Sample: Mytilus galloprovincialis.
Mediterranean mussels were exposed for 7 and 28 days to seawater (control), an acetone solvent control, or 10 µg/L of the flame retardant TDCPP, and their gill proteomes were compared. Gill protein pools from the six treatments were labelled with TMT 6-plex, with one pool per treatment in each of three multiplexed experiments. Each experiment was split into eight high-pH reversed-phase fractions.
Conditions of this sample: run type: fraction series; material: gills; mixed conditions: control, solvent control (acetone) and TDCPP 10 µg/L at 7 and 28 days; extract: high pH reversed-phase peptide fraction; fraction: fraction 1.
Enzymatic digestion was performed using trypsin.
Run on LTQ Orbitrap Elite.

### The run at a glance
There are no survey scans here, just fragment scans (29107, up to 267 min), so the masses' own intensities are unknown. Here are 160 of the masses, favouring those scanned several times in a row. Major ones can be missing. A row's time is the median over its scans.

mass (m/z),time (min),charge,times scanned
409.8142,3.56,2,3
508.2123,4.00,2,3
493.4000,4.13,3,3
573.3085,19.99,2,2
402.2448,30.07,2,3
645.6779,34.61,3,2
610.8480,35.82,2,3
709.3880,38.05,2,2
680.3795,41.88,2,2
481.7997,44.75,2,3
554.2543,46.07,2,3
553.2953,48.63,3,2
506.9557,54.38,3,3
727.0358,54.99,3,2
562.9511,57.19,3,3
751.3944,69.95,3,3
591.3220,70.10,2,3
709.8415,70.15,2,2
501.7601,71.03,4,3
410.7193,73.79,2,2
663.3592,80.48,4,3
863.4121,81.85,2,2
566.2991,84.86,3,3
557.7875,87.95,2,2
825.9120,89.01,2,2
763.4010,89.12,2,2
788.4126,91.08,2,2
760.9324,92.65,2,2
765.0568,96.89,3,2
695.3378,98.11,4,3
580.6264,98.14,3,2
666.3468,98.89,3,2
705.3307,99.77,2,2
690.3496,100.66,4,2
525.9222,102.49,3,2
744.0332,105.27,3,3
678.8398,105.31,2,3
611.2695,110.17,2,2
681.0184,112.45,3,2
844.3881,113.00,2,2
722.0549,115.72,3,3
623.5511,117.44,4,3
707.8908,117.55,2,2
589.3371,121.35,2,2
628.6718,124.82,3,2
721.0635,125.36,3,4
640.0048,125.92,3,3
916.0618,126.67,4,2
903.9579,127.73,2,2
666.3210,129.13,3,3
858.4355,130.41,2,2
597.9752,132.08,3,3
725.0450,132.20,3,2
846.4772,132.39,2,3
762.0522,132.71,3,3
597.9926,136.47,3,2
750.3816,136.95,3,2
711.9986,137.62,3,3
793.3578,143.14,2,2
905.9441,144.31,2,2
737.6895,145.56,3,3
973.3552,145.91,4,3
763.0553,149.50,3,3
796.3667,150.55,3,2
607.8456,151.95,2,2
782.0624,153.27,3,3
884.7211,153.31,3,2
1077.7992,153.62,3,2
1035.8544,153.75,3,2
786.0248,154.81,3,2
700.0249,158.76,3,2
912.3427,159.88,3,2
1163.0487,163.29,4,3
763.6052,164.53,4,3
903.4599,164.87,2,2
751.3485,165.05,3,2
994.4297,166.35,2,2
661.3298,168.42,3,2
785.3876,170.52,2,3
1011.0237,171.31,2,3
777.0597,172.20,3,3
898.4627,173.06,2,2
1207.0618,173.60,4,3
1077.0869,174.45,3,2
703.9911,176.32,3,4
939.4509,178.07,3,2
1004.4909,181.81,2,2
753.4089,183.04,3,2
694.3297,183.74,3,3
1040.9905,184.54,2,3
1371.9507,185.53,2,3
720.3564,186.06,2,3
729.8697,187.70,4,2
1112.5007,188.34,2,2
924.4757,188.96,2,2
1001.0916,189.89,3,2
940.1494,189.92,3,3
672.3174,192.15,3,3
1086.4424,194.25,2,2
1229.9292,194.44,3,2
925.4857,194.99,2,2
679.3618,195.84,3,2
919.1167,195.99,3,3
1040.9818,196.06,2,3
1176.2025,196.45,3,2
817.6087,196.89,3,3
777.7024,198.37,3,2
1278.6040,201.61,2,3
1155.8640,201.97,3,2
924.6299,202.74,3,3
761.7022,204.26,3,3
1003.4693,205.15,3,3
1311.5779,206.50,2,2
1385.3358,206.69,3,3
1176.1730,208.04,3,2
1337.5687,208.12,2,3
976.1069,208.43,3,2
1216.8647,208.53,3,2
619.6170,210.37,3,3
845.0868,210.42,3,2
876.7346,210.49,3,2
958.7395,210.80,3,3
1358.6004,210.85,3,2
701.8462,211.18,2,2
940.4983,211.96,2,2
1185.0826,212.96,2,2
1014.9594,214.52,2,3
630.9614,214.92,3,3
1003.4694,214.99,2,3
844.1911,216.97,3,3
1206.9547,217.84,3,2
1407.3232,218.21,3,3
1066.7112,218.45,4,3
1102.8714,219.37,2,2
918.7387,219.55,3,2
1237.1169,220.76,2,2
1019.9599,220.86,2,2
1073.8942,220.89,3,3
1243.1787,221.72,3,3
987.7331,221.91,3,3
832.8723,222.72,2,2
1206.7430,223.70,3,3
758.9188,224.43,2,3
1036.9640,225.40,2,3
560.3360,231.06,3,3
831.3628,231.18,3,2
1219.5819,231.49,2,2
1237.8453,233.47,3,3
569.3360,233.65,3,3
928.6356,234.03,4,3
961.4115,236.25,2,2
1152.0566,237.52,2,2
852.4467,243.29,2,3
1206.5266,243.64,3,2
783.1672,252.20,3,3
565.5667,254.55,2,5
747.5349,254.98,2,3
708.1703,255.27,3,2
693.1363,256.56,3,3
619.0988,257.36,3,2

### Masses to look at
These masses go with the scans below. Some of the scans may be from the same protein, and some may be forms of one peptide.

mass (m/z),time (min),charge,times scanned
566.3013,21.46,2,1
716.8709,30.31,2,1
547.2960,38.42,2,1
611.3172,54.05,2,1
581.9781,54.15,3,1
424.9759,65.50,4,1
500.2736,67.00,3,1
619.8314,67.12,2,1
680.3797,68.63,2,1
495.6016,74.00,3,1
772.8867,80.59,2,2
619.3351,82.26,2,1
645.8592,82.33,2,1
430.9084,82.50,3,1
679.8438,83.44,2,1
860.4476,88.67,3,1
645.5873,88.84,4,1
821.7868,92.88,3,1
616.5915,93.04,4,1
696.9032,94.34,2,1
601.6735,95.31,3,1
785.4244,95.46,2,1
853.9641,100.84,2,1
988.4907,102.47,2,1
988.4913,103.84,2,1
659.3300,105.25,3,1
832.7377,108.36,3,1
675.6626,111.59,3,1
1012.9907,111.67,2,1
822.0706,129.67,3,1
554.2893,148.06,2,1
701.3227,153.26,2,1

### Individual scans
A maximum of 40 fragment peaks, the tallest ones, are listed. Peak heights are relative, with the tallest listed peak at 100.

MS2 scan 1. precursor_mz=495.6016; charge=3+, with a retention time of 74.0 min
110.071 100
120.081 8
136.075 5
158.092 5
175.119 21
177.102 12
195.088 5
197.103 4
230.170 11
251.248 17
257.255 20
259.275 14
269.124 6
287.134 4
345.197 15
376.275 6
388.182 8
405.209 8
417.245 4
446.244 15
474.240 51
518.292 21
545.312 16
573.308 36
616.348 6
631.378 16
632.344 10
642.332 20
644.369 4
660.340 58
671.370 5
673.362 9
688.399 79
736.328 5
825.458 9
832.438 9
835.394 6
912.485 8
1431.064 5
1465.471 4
Match: (tmt)-DEVSHGLLTER
How sure: 99%
Not ruled out: none
From: DUF4455 domain-containing protein (MGAL_10B074286, A0A8B6C920)
Peak annotations: 175.119 y1; 405.209 y3; 518.292 y4; 631.378 y5; 688.399 y6; 825.458 y7; 912.485 y8; 345.197 b1; 474.240 b2; 573.308 b3; 660.340 b4; 158.092 y1-17; 287.134 y2-17; 388.182 y3-17; 671.370 y6-17; 642.332 b4-18; 446.244 a2; 545.312 a3; 632.344 a4; 195.088 int(HG); 110.071 H immonium; 230.170 intact tag

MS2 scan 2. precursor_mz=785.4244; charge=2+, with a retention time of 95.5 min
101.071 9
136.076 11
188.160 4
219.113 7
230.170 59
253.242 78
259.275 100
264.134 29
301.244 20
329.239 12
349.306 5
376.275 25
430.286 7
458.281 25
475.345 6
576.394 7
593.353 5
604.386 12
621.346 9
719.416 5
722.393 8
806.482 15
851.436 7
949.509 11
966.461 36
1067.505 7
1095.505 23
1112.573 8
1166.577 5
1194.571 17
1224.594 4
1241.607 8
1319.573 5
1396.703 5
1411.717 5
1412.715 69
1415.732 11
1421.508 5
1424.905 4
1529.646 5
Match: (tmt)-VEYTEDEVK(tmt)
How sure: 75%
Not ruled out: none
Peak annotations: 376.275 y1; 475.345 y2; 604.386 y3; 719.416 y4; 949.509 y6; 1112.573 y7; 1241.607 y8; 329.239 b1; 458.281 b2; 621.346 b3; 722.393 b4; 851.436 b5; 966.461 b6; 1095.505 b7; 1194.571 b8; 1224.594 y8-17; 301.244 a1; 430.286 a2; 593.353 a3; 1067.505 a7; 1166.577 a8; 136.076 Y immonium; 230.170 intact tag

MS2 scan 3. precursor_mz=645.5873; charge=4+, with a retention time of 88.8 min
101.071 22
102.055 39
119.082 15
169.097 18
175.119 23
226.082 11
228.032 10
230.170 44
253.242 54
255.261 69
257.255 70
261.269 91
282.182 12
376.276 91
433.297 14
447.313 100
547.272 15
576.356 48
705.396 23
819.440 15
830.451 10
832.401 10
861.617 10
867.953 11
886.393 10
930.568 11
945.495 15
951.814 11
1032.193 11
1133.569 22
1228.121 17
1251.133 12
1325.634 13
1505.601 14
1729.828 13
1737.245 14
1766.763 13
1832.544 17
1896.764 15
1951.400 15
Match: (tmt)-K(tmt)IDDVEESEQENEEAK(tmt)
How sure: 90%
Not ruled out: none
From: Endonuclease/exonuclease/phosphatase domain-containing protein (MGAL_10B017030, A0A8B6C964)
Peak annotations: 376.276 y1; 447.313 y2; 576.356 y3; 705.396 y4; 819.440 y5; 930.568 b4; 101.071 Q immonium; 102.055 E immonium; 230.170 intact tag

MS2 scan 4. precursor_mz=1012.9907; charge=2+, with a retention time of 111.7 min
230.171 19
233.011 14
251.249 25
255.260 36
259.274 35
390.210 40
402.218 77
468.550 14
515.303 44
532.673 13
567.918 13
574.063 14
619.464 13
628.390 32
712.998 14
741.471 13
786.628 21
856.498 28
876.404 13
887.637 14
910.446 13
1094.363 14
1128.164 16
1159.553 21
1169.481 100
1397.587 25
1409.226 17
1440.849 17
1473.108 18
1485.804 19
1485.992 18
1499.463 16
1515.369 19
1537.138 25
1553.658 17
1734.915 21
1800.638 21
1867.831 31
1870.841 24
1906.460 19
Match: (tmt)-GDIIIDGGNSEYGDTNR
How sure: 90%
Not ruled out: none
From: 6-phosphogluconate dehydrogenase, decarboxylating (MGAL_10B021916, A0A8B6H4C2)
Peak annotations: 390.210 y3; 1169.481 y11; 1397.587 y13; 402.218 b2; 515.303 b3; 628.390 b4; 741.471 b5; 856.498 b6; 230.171 intact tag

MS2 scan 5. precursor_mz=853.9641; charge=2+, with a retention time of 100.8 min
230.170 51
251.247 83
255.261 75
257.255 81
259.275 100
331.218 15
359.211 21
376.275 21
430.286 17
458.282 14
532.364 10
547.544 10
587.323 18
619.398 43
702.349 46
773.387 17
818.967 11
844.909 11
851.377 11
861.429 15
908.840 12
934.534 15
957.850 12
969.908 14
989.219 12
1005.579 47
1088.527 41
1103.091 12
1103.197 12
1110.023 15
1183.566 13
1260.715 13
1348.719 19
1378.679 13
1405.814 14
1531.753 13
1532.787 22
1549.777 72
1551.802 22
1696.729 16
Match: (tmt)-EVEDASLDSGVK(tmt)
How sure: 99%
Not ruled out: none
From: Endonuclease/exonuclease/phosphatase domain-containing protein (MGAL_10B017030, A0A8B6C964)
Peak annotations: 376.275 y1; 532.364 y3; 619.398 y4; 934.534 y7; 1005.579 y8; 1348.719 y11; 359.211 b1; 458.282 b2; 587.323 b3; 702.349 b4; 773.387 b5; 1088.527 b8; 331.218 a1; 430.286 a2; 230.170 intact tag

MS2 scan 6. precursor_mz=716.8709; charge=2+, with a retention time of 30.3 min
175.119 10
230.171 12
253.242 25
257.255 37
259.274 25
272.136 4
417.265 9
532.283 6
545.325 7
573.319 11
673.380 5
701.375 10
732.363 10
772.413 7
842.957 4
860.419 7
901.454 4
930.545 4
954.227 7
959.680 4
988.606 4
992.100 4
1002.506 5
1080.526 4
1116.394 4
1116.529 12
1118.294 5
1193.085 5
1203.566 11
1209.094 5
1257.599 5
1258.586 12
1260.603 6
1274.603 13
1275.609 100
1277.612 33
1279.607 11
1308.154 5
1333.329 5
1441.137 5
Match: (tmt)-SGAQQAETAANR
How sure: 99%
Not ruled out: none
From: Actinin alpha (MGAL_10B074205, A0A8B6H3U1)
Peak annotations: 175.119 y1; 532.283 y5; 732.363 y7; 860.419 y8; 1116.529 y11; 573.319 b4; 701.375 b5; 772.413 b6; 901.454 b7; 1002.506 b8; 272.136 y2-17; 417.265 a3; 545.325 a4; 673.380 a5; 230.171 intact tag

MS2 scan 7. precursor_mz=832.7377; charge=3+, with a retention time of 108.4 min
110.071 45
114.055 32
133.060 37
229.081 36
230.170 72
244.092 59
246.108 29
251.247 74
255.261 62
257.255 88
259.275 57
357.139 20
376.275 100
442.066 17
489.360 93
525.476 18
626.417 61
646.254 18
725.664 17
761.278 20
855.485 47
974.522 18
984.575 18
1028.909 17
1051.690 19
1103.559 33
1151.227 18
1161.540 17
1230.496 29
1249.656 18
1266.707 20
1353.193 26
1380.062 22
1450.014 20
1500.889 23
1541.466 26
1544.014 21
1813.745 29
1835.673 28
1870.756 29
Match: (ac)-ADQLDMENRDPNSINDHIK(tmt)
How sure: 90%
Not ruled out: none
From: Caveolin (AM593_00717, A0A3L5TTF9)
Peak annotations: 376.275 y1; 489.360 y2; 626.417 y3; 855.485 y5; 1266.707 y9; 114.055 b1; 229.081 b2; 357.139 b3; 1230.496 b10; 1249.656 y9-17; 110.071 H immonium; 230.170 intact tag

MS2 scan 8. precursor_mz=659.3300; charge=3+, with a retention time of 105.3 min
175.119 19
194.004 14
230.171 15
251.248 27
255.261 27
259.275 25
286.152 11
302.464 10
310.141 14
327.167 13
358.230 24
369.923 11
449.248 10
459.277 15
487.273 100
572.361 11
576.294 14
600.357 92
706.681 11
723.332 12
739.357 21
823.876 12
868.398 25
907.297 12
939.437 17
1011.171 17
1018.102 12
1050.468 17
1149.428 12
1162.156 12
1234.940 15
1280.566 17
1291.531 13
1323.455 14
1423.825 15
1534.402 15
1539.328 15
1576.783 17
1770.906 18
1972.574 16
Match: (tmt)-QELPPDQAEYC(cam)IQR
How sure: 99%
Not ruled out: none
From: Actinin alpha (MGAL_10B074205, A0A8B6H3U1)
Peak annotations: 175.119 y1; 576.294 y4; 739.357 y5; 868.398 y6; 939.437 y7; 358.230 b1; 487.273 b2; 600.357 b3; 286.152 y2-17; 1050.468 y8-17; 459.277 a2; 572.361 a3; 310.141 int(PPD); 230.171 intact tag

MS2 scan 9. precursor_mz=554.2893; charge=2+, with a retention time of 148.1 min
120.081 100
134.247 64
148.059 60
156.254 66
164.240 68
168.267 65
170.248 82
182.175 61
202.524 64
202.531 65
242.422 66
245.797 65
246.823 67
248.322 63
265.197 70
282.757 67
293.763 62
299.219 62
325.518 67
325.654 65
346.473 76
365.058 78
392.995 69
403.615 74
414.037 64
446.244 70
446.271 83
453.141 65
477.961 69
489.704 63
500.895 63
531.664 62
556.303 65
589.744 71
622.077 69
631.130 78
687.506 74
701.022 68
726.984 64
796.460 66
Match: not identified

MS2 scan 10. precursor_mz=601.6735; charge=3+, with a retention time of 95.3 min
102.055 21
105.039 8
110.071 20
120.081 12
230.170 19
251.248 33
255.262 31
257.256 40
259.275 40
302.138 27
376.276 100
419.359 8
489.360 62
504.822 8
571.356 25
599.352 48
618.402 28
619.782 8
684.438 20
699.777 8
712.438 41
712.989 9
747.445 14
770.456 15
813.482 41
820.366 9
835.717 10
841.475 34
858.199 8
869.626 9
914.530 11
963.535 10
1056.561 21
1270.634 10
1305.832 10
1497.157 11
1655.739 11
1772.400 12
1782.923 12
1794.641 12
Match: LRESLLETNEEIK(tmt)
How sure: 99%
Not ruled out: none
From: Uncharacterized protein (MGAL_10B086824, A0A8B6F9D5)
Peak annotations: 376.276 y1; 489.360 y2; 618.402 y3; 747.445 y4; 599.352 b5; 712.438 b6; 841.475 b7; 1056.561 b9; 571.356 a5; 684.438 a6; 813.482 a7; 102.055 E immonium; 230.170 intact tag

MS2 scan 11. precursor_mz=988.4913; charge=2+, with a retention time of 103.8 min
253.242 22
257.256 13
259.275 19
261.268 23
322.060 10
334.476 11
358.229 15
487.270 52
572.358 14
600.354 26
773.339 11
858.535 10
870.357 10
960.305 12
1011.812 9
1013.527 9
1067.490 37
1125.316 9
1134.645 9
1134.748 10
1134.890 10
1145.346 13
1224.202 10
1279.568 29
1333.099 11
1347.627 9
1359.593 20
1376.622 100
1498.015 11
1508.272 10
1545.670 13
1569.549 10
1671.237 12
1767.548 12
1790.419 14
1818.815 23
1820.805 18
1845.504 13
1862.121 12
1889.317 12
The same neutral mass as scan 8, at another charge. The peaks in common include that scan's b1, b2 and b3.
Match: (tmt)-QELPPDQAEYC(cam)IQR
How sure: 90%
Not ruled out: none
From: Actinin alpha (MGAL_10B074205, A0A8B6H3U1)
Peak annotations: 1067.490 y8; 1279.568 y10; 1376.622 y11; 358.229 b1; 487.270 b2; 600.354 b3; 1359.593 y11-17; 572.358 a3

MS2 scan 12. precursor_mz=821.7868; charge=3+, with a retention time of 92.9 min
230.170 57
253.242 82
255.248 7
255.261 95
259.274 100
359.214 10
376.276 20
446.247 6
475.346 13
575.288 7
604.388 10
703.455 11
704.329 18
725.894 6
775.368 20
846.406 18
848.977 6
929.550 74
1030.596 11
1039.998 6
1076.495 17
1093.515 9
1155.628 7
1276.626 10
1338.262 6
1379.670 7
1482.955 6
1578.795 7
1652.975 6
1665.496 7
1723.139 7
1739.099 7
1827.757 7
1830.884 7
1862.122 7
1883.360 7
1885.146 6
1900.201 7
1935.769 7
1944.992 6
Match: (tmt)-ESEEAATEK(tmt)TPEVEVK(tmt)
How sure: 99%
Not ruled out: none
From: Endonuclease/exonuclease/phosphatase domain-containing protein (MGAL_10B017030, A0A8B6C964)
Peak annotations: 376.276 y1; 475.346 y2; 604.388 y3; 703.455 y4; 929.550 y6; 1030.596 y7; 359.214 b1; 446.247 b2; 575.288 b3; 704.329 b4; 775.368 b5; 846.406 b6; 1076.495 b8; 230.170 intact tag

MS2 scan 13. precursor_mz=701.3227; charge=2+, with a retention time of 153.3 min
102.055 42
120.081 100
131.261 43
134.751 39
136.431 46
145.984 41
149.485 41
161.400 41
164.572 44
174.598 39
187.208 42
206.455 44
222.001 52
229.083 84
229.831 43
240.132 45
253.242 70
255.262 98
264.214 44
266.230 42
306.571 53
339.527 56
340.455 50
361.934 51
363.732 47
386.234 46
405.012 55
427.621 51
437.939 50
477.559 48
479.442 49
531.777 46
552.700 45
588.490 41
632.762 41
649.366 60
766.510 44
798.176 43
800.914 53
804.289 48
Match: (ac)-ADDFDFGESK(tmt)
How sure: 60%
Not ruled out: none
From: Intraflagellar transport protein 43 (MGAL_10B088271, A0A8B6H4N7), if the peptide is right
Peak annotations: 649.366 y4; 229.083 b2; 102.055 E immonium; 120.081 F immonium

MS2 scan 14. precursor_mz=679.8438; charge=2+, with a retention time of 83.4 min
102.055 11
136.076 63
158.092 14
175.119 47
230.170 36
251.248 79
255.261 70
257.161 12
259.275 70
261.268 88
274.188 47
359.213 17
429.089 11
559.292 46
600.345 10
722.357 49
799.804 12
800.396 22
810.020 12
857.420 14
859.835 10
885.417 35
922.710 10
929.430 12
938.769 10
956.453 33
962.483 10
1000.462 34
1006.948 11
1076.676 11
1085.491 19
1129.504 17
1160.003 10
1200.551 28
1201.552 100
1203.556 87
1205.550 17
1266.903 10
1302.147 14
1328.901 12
Match: (tmt)-EAEYYAEVR
How sure: 99%
Not ruled out: none
From: Cilia- and flagella-associated protein 157 (MGAL_10B019205, A0A8B6DUC5)
Peak annotations: 175.119 y1; 274.188 y2; 800.396 y6; 929.430 y7; 1000.462 y8; 359.213 b1; 559.292 b3; 722.357 b4; 885.417 b5; 956.453 b6; 1085.491 b7; 158.092 y1-17; 257.161 y2-17; 857.420 a5; 102.055 E immonium; 136.076 Y immonium; 230.170 intact tag

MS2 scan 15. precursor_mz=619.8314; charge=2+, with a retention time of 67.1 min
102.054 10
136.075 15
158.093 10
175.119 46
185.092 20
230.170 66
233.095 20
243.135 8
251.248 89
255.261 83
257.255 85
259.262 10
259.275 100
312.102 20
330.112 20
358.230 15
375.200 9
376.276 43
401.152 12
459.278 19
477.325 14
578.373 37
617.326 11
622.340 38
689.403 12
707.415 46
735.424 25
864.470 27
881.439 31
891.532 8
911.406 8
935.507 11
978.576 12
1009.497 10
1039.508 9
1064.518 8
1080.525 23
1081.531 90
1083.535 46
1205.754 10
Match: (tmt)-QTYLEAER
How sure: 99%
Not ruled out: none
From: Androglobin (MGAL_10B065436, A0A8B6EPP0)
Peak annotations: 175.119 y1; 375.200 y3; 617.326 y5; 881.439 y7; 358.230 b1; 459.278 b2; 622.340 b3; 735.424 b4; 864.470 b5; 935.507 b6; 158.093 y1-17; 102.054 E immonium; 136.075 Y immonium; 230.170 intact tag

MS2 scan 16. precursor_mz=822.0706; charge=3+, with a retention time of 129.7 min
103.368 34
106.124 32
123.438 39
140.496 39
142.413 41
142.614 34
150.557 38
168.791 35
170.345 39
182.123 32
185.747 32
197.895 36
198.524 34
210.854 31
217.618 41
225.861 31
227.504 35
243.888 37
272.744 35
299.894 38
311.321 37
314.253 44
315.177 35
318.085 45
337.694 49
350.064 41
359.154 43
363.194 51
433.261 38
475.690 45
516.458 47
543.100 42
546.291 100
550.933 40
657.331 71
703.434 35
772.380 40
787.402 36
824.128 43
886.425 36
Match: (tmt)-GC(cam)VPENQPPLEELDPEQQR
How sure: 60%
Not ruled out: none
From: Proline dehydrogenase (MGAL_10B045577, A0A8B6BVX5), if the peptide is right
Peak annotations: 657.331 y5; 546.291 b3; 772.380 b5; 886.425 b6

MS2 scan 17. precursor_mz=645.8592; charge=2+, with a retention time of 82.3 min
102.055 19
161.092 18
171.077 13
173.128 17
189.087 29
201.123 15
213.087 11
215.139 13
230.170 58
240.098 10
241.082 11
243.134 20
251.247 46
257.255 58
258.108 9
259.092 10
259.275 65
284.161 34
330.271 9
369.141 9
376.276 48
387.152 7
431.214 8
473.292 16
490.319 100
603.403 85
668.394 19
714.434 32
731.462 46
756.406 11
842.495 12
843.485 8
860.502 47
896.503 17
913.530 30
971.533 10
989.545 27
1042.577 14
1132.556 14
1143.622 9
Match: TSLEEQLNK(tmt)
How sure: 99%
Not ruled out: none
From: Actinin alpha (MGAL_10B074205, A0A8B6H3U1)
Peak annotations: 376.276 y1; 490.319 y2; 603.403 y3; 731.462 y4; 860.502 y5; 989.545 y6; 189.087 b2; 431.214 b4; 473.292 y2-17; 714.434 y4-17; 842.495 y5-18; 843.485 y5-17; 971.533 y6-18; 171.077 b2-18; 284.161 b3-18; 161.092 a2; 173.128 int(SL-28); 201.123 int(SL); 215.139 int(LE-28); 240.098 int(EQ-18); 241.082 int(EE-18); 243.134 int(LE); 258.108 int(EQ); 259.092 int(EE); 369.141 int(EEQ-18); 387.152 int(EEQ); 102.055 E immonium; 230.170 intact tag

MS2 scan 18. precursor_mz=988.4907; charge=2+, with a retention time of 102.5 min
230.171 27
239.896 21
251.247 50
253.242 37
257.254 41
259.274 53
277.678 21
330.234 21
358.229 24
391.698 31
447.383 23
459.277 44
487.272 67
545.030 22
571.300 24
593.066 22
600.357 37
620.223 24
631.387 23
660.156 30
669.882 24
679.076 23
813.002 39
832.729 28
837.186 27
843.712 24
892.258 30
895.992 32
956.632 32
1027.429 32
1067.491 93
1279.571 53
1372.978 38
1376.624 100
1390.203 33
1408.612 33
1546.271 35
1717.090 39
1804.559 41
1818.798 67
The same precursor as scan 11. Shared peaks include scan 11's b1, b2, b3, y8, y10 and y11.
Match: (tmt)-QELPPDQAEYC(cam)IQR
How sure: 90%
Not ruled out: none
From: Actinin alpha (MGAL_10B074205, A0A8B6H3U1)
Peak annotations: 1067.491 y8; 1279.571 y10; 1376.624 y11; 358.229 b1; 487.272 b2; 600.357 b3; 330.234 a1; 459.277 a2; 230.171 intact tag

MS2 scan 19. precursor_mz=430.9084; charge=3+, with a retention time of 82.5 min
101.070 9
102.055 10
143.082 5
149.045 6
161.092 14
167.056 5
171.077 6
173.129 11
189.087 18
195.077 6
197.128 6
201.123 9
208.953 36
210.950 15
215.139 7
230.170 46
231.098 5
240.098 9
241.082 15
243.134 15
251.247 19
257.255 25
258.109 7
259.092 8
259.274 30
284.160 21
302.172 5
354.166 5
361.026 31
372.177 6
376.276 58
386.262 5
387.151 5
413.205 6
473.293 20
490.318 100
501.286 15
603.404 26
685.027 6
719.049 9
Same neutral mass as scan 17, at another charge and at about the same time. The peaks in common include that scan's b2, y1, y2 and y3.
Match: TSLEEQLNK(tmt)
How sure: 99%
Not ruled out: none
From: Actinin alpha (MGAL_10B074205, A0A8B6H3U1)
Peak annotations: 376.276 y1; 490.318 y2; 603.404 y3; 189.087 b2; 302.172 b3; 473.293 y2-17; 171.077 b2-18; 284.160 b3-18; 413.205 b4-18; 161.092 a2; 173.129 int(SL-28); 201.123 int(SL); 215.139 int(LE-28); 231.098 int(EE-28); 240.098 int(EQ-18); 241.082 int(EE-18); 243.134 int(LE); 258.109 int(EQ); 259.092 int(EE); 354.166 int(LEE-18); 372.177 int(LEE); 387.151 int(EEQ); 101.070 Q immonium; 102.055 E immonium; 230.170 intact tag

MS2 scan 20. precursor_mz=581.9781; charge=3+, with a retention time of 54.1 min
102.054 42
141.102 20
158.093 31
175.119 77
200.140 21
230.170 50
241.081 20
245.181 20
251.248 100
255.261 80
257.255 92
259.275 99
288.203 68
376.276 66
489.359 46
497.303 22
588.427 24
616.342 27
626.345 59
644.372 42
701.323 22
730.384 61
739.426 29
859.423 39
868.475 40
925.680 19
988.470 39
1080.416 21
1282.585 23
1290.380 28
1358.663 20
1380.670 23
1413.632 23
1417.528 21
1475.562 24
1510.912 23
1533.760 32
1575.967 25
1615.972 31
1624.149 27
Match: (tmt)-RQELEENQAEIR
How sure: 99%
Not ruled out: none
From: Cohesin complex subunit SA-1/2 (MGAL_10B055876, A0A8B6F8G9)
Peak annotations: 175.119 y1; 288.203 y2; 616.342 y5; 730.384 y6; 859.423 y7; 988.470 y8; 1358.663 y11; 158.093 y1-17; 497.303 b2-17; 626.345 b3-17; 739.426 b4-17; 868.475 b5-17; 102.054 E immonium; 230.170 intact tag

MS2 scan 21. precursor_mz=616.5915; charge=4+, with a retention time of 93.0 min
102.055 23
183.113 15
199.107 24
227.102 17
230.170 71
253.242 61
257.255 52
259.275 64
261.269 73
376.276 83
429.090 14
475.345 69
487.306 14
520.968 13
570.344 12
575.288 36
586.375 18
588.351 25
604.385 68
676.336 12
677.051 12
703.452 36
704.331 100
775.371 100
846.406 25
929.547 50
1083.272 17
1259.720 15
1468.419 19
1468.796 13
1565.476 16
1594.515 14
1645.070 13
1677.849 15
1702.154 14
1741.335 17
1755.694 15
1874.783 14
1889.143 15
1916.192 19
Same neutral mass as scan 12, in a different charge state and at about the same time. Recurring here: that scan's b4, b5, b6, y1, y2, y3, y4 and y6.
Match: (tmt)-ESEEAATEK(tmt)TPEVEVK(tmt)
How sure: 99%
Not ruled out: none
From: Endonuclease/exonuclease/phosphatase domain-containing protein (MGAL_10B017030, A0A8B6C964)
Peak annotations: 376.276 y1; 475.345 y2; 604.385 y3; 703.452 y4; 929.547 y6; 575.288 b3; 704.331 b4; 775.371 b5; 846.406 b6; 586.375 y3-18; 676.336 a4; 199.107 int(TP); 227.102 int(PE); 487.306 int(EK(tmt)); 102.055 E immonium; 230.170 intact tag

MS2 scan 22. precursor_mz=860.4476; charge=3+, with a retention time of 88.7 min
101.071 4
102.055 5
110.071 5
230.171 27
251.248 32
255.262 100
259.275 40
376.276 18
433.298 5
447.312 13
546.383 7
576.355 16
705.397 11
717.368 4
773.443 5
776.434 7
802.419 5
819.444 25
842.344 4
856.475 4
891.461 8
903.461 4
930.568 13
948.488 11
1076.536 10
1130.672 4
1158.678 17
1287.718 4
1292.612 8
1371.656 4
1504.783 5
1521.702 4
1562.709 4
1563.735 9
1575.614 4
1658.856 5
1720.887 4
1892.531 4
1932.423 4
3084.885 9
The same neutral mass as scan 3, in a different charge state and at about the same time. Shared peaks include that scan's b4, y1, y2, y3, y4 and y5.
Match: (tmt)-K(tmt)IDDVEESEQENEEAK(tmt)
How sure: 99%
Not ruled out: none
From: Endonuclease/exonuclease/phosphatase domain-containing protein (MGAL_10B017030, A0A8B6C964)
Peak annotations: 376.276 y1; 447.312 y2; 576.355 y3; 705.397 y4; 819.444 y5; 948.488 y6; 1076.536 y7; 1292.612 y9; 930.568 b4; 1158.678 b6; 1287.718 b7; 802.419 y5-17; 101.071 Q immonium; 102.055 E immonium; 230.171 intact tag

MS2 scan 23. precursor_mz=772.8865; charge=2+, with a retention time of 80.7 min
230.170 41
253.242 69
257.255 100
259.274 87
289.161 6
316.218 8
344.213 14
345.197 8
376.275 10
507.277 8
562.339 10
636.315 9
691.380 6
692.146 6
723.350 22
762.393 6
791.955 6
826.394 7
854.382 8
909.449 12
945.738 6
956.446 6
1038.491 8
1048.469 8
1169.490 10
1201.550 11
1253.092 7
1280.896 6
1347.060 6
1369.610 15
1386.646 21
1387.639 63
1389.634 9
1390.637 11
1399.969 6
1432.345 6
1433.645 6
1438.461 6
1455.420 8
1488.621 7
Match: (tmt)-NYESMEGEK(tmt)
How sure: 99%
Not ruled out: none
From: Band 7 domain-containing protein (MGAL_10B043190, A0A8B6GGD0)
Peak annotations: 376.275 y1; 562.339 y3; 691.380 y4; 909.449 y6; 1038.491 y7; 1201.550 y8; 344.213 b1; 507.277 b2; 636.315 b3; 723.350 b4; 854.382 b5; 1169.490 b8; 316.218 a1; 826.394 a5; 230.170 intact tag

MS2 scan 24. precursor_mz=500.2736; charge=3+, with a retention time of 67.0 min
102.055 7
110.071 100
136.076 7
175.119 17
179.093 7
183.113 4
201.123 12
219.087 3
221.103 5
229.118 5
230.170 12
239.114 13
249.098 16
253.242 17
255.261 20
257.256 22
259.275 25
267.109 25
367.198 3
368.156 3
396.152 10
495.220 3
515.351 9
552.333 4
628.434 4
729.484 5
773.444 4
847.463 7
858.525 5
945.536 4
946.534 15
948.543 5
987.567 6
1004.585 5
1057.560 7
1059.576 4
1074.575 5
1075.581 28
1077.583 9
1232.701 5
Match: (ac)-SHEVEETLK(tmt)R
How sure: 90%
Not ruled out: none
From: Roadblock/LAMTOR2 domain-containing protein (AM593_09118, A0A3L5TS79)
Peak annotations: 175.119 y1; 1004.585 y6; 552.333 y7^2; 1232.701 y8; 267.109 b2; 396.152 b3; 495.220 b4; 515.351 y2-17; 628.434 y3-17; 729.484 y4-17; 858.525 y5-17; 987.567 y6-17; 249.098 b2-18; 102.055 a1; 239.114 a2; 368.156 a3; 201.123 int(EV-28); 229.118 int(EV); 110.071 H immonium; 230.170 intact tag

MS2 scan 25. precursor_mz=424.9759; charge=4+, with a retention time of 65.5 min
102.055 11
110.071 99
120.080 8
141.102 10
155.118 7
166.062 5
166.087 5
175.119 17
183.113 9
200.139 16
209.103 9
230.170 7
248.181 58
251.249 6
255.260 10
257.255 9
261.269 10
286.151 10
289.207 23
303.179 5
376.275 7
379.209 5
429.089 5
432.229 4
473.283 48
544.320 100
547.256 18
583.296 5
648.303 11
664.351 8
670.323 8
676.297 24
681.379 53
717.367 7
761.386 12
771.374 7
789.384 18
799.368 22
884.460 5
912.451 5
Match: (tmt)-NLSDDEIHAGLQR
How sure: 90%
Not ruled out: none
From: non-specific serine/threonine protein kinase (MGAL_10B094102, A0A8B6HFZ0)
Peak annotations: 175.119 y1; 303.179 y2; 473.283 y4; 681.379 y6; 286.151 y2-17; 664.351 y6-17; 209.103 int(HA); 379.209 int(IHAG); 102.055 E immonium; 110.071 H immonium; 230.170 intact tag

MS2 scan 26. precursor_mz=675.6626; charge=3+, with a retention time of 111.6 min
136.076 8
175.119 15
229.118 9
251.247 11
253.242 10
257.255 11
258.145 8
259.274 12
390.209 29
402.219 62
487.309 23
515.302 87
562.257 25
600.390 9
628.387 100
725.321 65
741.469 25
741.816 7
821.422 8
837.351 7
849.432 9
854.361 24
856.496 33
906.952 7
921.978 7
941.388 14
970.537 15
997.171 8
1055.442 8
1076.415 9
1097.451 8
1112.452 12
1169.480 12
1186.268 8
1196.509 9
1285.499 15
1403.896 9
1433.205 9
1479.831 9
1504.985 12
The same neutral mass as scan 4, in a different charge state and at about the same time. The peaks in common include scan 4's b2, b3, b4, b5, b6, y3 and y11.
Match: (tmt)-GDIIIDGGNSEYGDTNR
How sure: 99%
Not ruled out: none
From: 6-phosphogluconate dehydrogenase, decarboxylating (MGAL_10B021916, A0A8B6H4C2)
Peak annotations: 175.119 y1; 390.209 y3; 562.257 y5; 725.321 y6; 854.361 y7; 941.388 y8; 1055.442 y9; 1112.452 y10; 1169.480 y11; 402.219 b2; 515.302 b3; 628.387 b4; 741.469 b5; 856.496 b6; 970.537 b8; 487.309 a3; 600.390 a4; 229.118 int(DI); 136.076 Y immonium

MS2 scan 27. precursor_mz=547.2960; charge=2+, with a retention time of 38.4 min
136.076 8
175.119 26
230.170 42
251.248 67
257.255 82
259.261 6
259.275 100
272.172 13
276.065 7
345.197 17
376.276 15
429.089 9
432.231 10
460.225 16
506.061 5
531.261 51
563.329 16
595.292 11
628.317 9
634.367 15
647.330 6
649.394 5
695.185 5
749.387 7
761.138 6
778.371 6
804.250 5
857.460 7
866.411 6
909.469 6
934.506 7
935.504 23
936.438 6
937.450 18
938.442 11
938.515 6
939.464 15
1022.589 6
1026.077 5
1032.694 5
Match: (tmt)-DDAPPPPR
How sure: 99%
Not ruled out: none
From: Lymphocyte cytosolic protein 2 (MGAL_10B042320, A0A8B6F2K2)
Peak annotations: 175.119 y1; 272.172 y2; 563.329 y5; 634.367 y6; 749.387 y7; 345.197 b1; 460.225 b2; 531.261 b3; 628.317 b4; 432.231 a2; 230.170 intact tag

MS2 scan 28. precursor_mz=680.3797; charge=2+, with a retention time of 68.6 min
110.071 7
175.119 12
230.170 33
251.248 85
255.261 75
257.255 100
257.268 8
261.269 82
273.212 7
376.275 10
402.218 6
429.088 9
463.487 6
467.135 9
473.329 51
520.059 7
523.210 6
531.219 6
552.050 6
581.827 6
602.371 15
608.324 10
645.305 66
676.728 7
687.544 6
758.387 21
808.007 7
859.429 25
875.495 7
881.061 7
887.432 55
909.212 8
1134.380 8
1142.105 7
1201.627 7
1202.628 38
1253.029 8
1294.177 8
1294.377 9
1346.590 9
Match: (tmt)-DGQDIEPK(tmt)
How sure: 95%
Not ruled out: none
From: YTH domain-containing protein 1 (MGAL_10B021696, A0A8B6BS58)
Peak annotations: 376.275 y1; 473.329 y2; 602.371 y3; 402.218 b2; 645.305 b4; 758.387 b5; 887.432 b6; 230.170 intact tag

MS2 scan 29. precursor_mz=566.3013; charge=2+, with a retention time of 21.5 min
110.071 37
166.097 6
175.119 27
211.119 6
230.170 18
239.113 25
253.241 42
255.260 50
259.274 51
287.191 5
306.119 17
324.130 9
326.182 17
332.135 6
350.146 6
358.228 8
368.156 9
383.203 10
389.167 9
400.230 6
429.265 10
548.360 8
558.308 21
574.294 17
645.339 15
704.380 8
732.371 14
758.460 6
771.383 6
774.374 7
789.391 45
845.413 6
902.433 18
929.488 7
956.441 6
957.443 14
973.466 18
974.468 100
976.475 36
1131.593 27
Match: (tmt)-GAAESSGPAR
How sure: 99%
Not ruled out: none
From: Endonuclease/exonuclease/phosphatase domain-containing protein (MGAL_10B017030, A0A8B6C964)
Peak annotations: 175.119 y1; 400.230 y4; 574.294 y6; 774.374 y8; 845.413 y9; 287.191 b1; 358.228 b2; 429.265 b3; 558.308 b4; 645.339 b5; 732.371 b6; 789.391 b7; 326.182 y3-17; 383.203 y4-17; 771.383 b7-18; 704.380 a6; 1131.593 precursor; 230.170 intact tag

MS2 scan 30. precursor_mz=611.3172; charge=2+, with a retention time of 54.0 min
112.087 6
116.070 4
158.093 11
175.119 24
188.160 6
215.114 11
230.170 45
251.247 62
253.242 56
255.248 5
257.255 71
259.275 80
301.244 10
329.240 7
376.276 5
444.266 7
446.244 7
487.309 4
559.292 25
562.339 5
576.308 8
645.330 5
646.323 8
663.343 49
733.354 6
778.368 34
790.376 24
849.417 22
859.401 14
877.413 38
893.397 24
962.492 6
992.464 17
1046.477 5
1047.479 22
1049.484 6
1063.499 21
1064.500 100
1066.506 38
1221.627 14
Match: (tmt)-VDDSSGSIGR
How sure: 99%
Not ruled out: none
From: Glycine--tRNA ligase (MGAL_10B063688, A0A8B6D126)
Peak annotations: 175.119 y1; 576.308 y6; 663.343 y7; 778.368 y8; 893.397 y9; 329.240 b1; 444.266 b2; 559.292 b3; 646.323 b4; 733.354 b5; 790.376 b6; 877.413 b7; 158.093 y1-17; 215.114 y2-17; 645.330 y7-18; 859.401 b7-18; 301.244 a1; 849.417 a7; 1221.627 precursor; 112.087 R-17 immonium; 230.170 intact tag

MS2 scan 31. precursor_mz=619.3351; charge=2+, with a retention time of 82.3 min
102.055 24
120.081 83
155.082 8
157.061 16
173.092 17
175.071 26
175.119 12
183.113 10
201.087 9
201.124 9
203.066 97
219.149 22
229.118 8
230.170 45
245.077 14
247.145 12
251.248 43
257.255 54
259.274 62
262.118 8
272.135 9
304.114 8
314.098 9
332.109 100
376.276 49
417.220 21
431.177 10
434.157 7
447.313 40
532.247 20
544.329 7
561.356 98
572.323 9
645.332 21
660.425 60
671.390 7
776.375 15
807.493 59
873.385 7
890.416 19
Match: SDEVFVNAK(tmt)
How sure: 99%
Not ruled out: none
From: non-specific serine/threonine protein kinase (MGAL_10B094102, A0A8B6HFZ0)
Peak annotations: 376.276 y1; 447.313 y2; 561.356 y3; 660.425 y4; 807.493 y5; 203.066 b2; 332.109 b3; 431.177 b4; 544.329 y3-17; 314.098 b3-18; 175.071 a2; 304.114 a3; 201.124 int(EV-28); 219.149 int(VF-28); 229.118 int(EV); 245.077 int(DE); 247.145 int(VF); 102.055 E immonium; 120.081 F immonium; 230.170 intact tag

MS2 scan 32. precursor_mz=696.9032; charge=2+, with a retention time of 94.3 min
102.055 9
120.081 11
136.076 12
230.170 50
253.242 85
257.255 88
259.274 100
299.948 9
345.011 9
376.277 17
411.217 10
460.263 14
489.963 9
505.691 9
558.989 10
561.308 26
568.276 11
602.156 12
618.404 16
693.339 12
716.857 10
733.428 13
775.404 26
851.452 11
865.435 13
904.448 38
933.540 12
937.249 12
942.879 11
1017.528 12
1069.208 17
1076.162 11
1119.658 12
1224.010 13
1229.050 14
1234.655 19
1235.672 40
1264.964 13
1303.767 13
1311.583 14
Match: (tmt)-TETVDELK(tmt)
How sure: 85%
Not ruled out: none
From: non-specific serine/threonine protein kinase (MGAL_10B038689, A0A8B6E8L2)
Peak annotations: 376.277 y1; 618.404 y3; 733.428 y4; 933.540 y6; 460.263 b2; 561.308 b3; 775.404 b5; 904.448 b6; 1017.528 b7; 102.055 E immonium; 230.170 intact tag

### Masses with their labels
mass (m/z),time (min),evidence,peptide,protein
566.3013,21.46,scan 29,(tmt)-GAAESSGPAR,Endonuclease/exonuclease/phosphatase domain-containing protein (A0A8B6C964)
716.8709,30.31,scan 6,(tmt)-SGAQQAETAANR,Actinin alpha (A0A8B6H3U1)
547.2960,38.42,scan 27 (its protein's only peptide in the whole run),(tmt)-DDAPPPPR,Lymphocyte cytosolic protein 2 (A0A8B6F2K2) (rests on one peptide)
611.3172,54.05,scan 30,(tmt)-VDDSSGSIGR,Glycine--tRNA ligase (A0A8B6D126)
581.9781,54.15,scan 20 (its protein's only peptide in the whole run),(tmt)-RQELEENQAEIR,Cohesin complex subunit SA-1/2 (A0A8B6F8G9) (rests on one peptide)
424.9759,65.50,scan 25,(tmt)-NLSDDEIHAGLQR,non-specific serine/threonine protein kinase (A0A8B6HFZ0)
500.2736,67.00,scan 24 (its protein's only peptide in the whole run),(ac)-SHEVEETLK(tmt)R,Roadblock/LAMTOR2 domain-containing protein (A0A3L5TS79) (rests on one peptide)
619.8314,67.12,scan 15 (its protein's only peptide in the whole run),(tmt)-QTYLEAER,Androglobin (A0A8B6EPP0) (rests on one peptide)
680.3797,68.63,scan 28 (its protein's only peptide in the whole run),(tmt)-DGQDIEPK(tmt),YTH domain-containing protein 1 (A0A8B6BS58) (rests on one peptide)
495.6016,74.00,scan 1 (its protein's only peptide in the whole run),(tmt)-DEVSHGLLTER,DUF4455 domain-containing protein (A0A8B6C920) (rests on one peptide)
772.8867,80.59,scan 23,(tmt)-NYESMEGEK(tmt),Band 7 domain-containing protein (A0A8B6GGD0)
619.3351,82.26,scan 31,SDEVFVNAK(tmt),non-specific serine/threonine protein kinase (A0A8B6HFZ0)
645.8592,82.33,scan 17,TSLEEQLNK(tmt),Actinin alpha (A0A8B6H3U1)
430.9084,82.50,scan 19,TSLEEQLNK(tmt),Actinin alpha (A0A8B6H3U1)
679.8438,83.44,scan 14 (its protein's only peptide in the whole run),(tmt)-EAEYYAEVR,Cilia- and flagella-associated protein 157 (A0A8B6DUC5) (rests on one peptide)
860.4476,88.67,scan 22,(tmt)-K(tmt)IDDVEESEQENEEAK(tmt),Endonuclease/exonuclease/phosphatase domain-containing protein (A0A8B6C964)
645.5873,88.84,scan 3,(tmt)-K(tmt)IDDVEESEQENEEAK(tmt),Endonuclease/exonuclease/phosphatase domain-containing protein (A0A8B6C964)
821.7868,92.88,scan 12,(tmt)-ESEEAATEK(tmt)TPEVEVK(tmt),Endonuclease/exonuclease/phosphatase domain-containing protein (A0A8B6C964)
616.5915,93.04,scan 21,(tmt)-ESEEAATEK(tmt)TPEVEVK(tmt),Endonuclease/exonuclease/phosphatase domain-containing protein (A0A8B6C964)
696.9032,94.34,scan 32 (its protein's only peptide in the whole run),(tmt)-TETVDELK(tmt),non-specific serine/threonine protein kinase (A0A8B6E8L2) (rests on one peptide)
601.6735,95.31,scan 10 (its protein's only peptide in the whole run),LRESLLETNEEIK(tmt),Uncharacterized protein (A0A8B6F9D5) (rests on one peptide)
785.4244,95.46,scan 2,(tmt)-VEYTEDEVK(tmt) (uncertain),-
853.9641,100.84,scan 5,(tmt)-EVEDASLDSGVK(tmt),Endonuclease/exonuclease/phosphatase domain-containing protein (A0A8B6C964)
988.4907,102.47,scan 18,(tmt)-QELPPDQAEYC(cam)IQR,Actinin alpha (A0A8B6H3U1)
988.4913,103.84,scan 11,(tmt)-QELPPDQAEYC(cam)IQR,Actinin alpha (A0A8B6H3U1)
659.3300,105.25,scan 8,(tmt)-QELPPDQAEYC(cam)IQR,Actinin alpha (A0A8B6H3U1)
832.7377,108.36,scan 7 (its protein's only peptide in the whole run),(ac)-ADQLDMENRDPNSINDHIK(tmt),Caveolin (A0A3L5TTF9) (rests on one peptide)
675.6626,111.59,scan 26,(tmt)-GDIIIDGGNSEYGDTNR,"6-phosphogluconate dehydrogenase, decarboxylating (A0A8B6H4C2)"
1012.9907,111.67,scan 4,(tmt)-GDIIIDGGNSEYGDTNR,"6-phosphogluconate dehydrogenase, decarboxylating (A0A8B6H4C2)"
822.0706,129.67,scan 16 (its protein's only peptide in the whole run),(tmt)-GC(cam)VPENQPPLEELDPEQQR (uncertain),"Proline dehydrogenase (A0A8B6BVX5), if the peptide is right (rests on one peptide)"
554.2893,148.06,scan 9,no label,-
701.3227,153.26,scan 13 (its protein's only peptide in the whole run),(ac)-ADDFDFGESK(tmt) (uncertain),"Intraflagellar transport protein 43 (A0A8B6H4N7), if the peptide is right (rests on one peptide)"

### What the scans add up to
- Scans 3, 5, 12, 21, 22 and 29: 4 peptides of Endonuclease/exonuclease/phosphatase domain-containing protein (MGAL_10B017030, A0A8B6C964). These scans cover residues 8-17, 247-262, 546-561 and 780-791 of its 994 residues.
- Scans 6, 8, 11, 17, 18 and 19: 3 peptides of Actinin alpha (MGAL_10B074205, A0A8B6H3U1). These scans cover residues 60-71, 471-479 and 659-672 of its 701 residues.
- Scans 25 and 31: 2 peptides of non-specific serine/threonine protein kinase (MGAL_10B094102, A0A8B6HFZ0). These scans cover residues 126-134 and 188-200 of its 486 residues.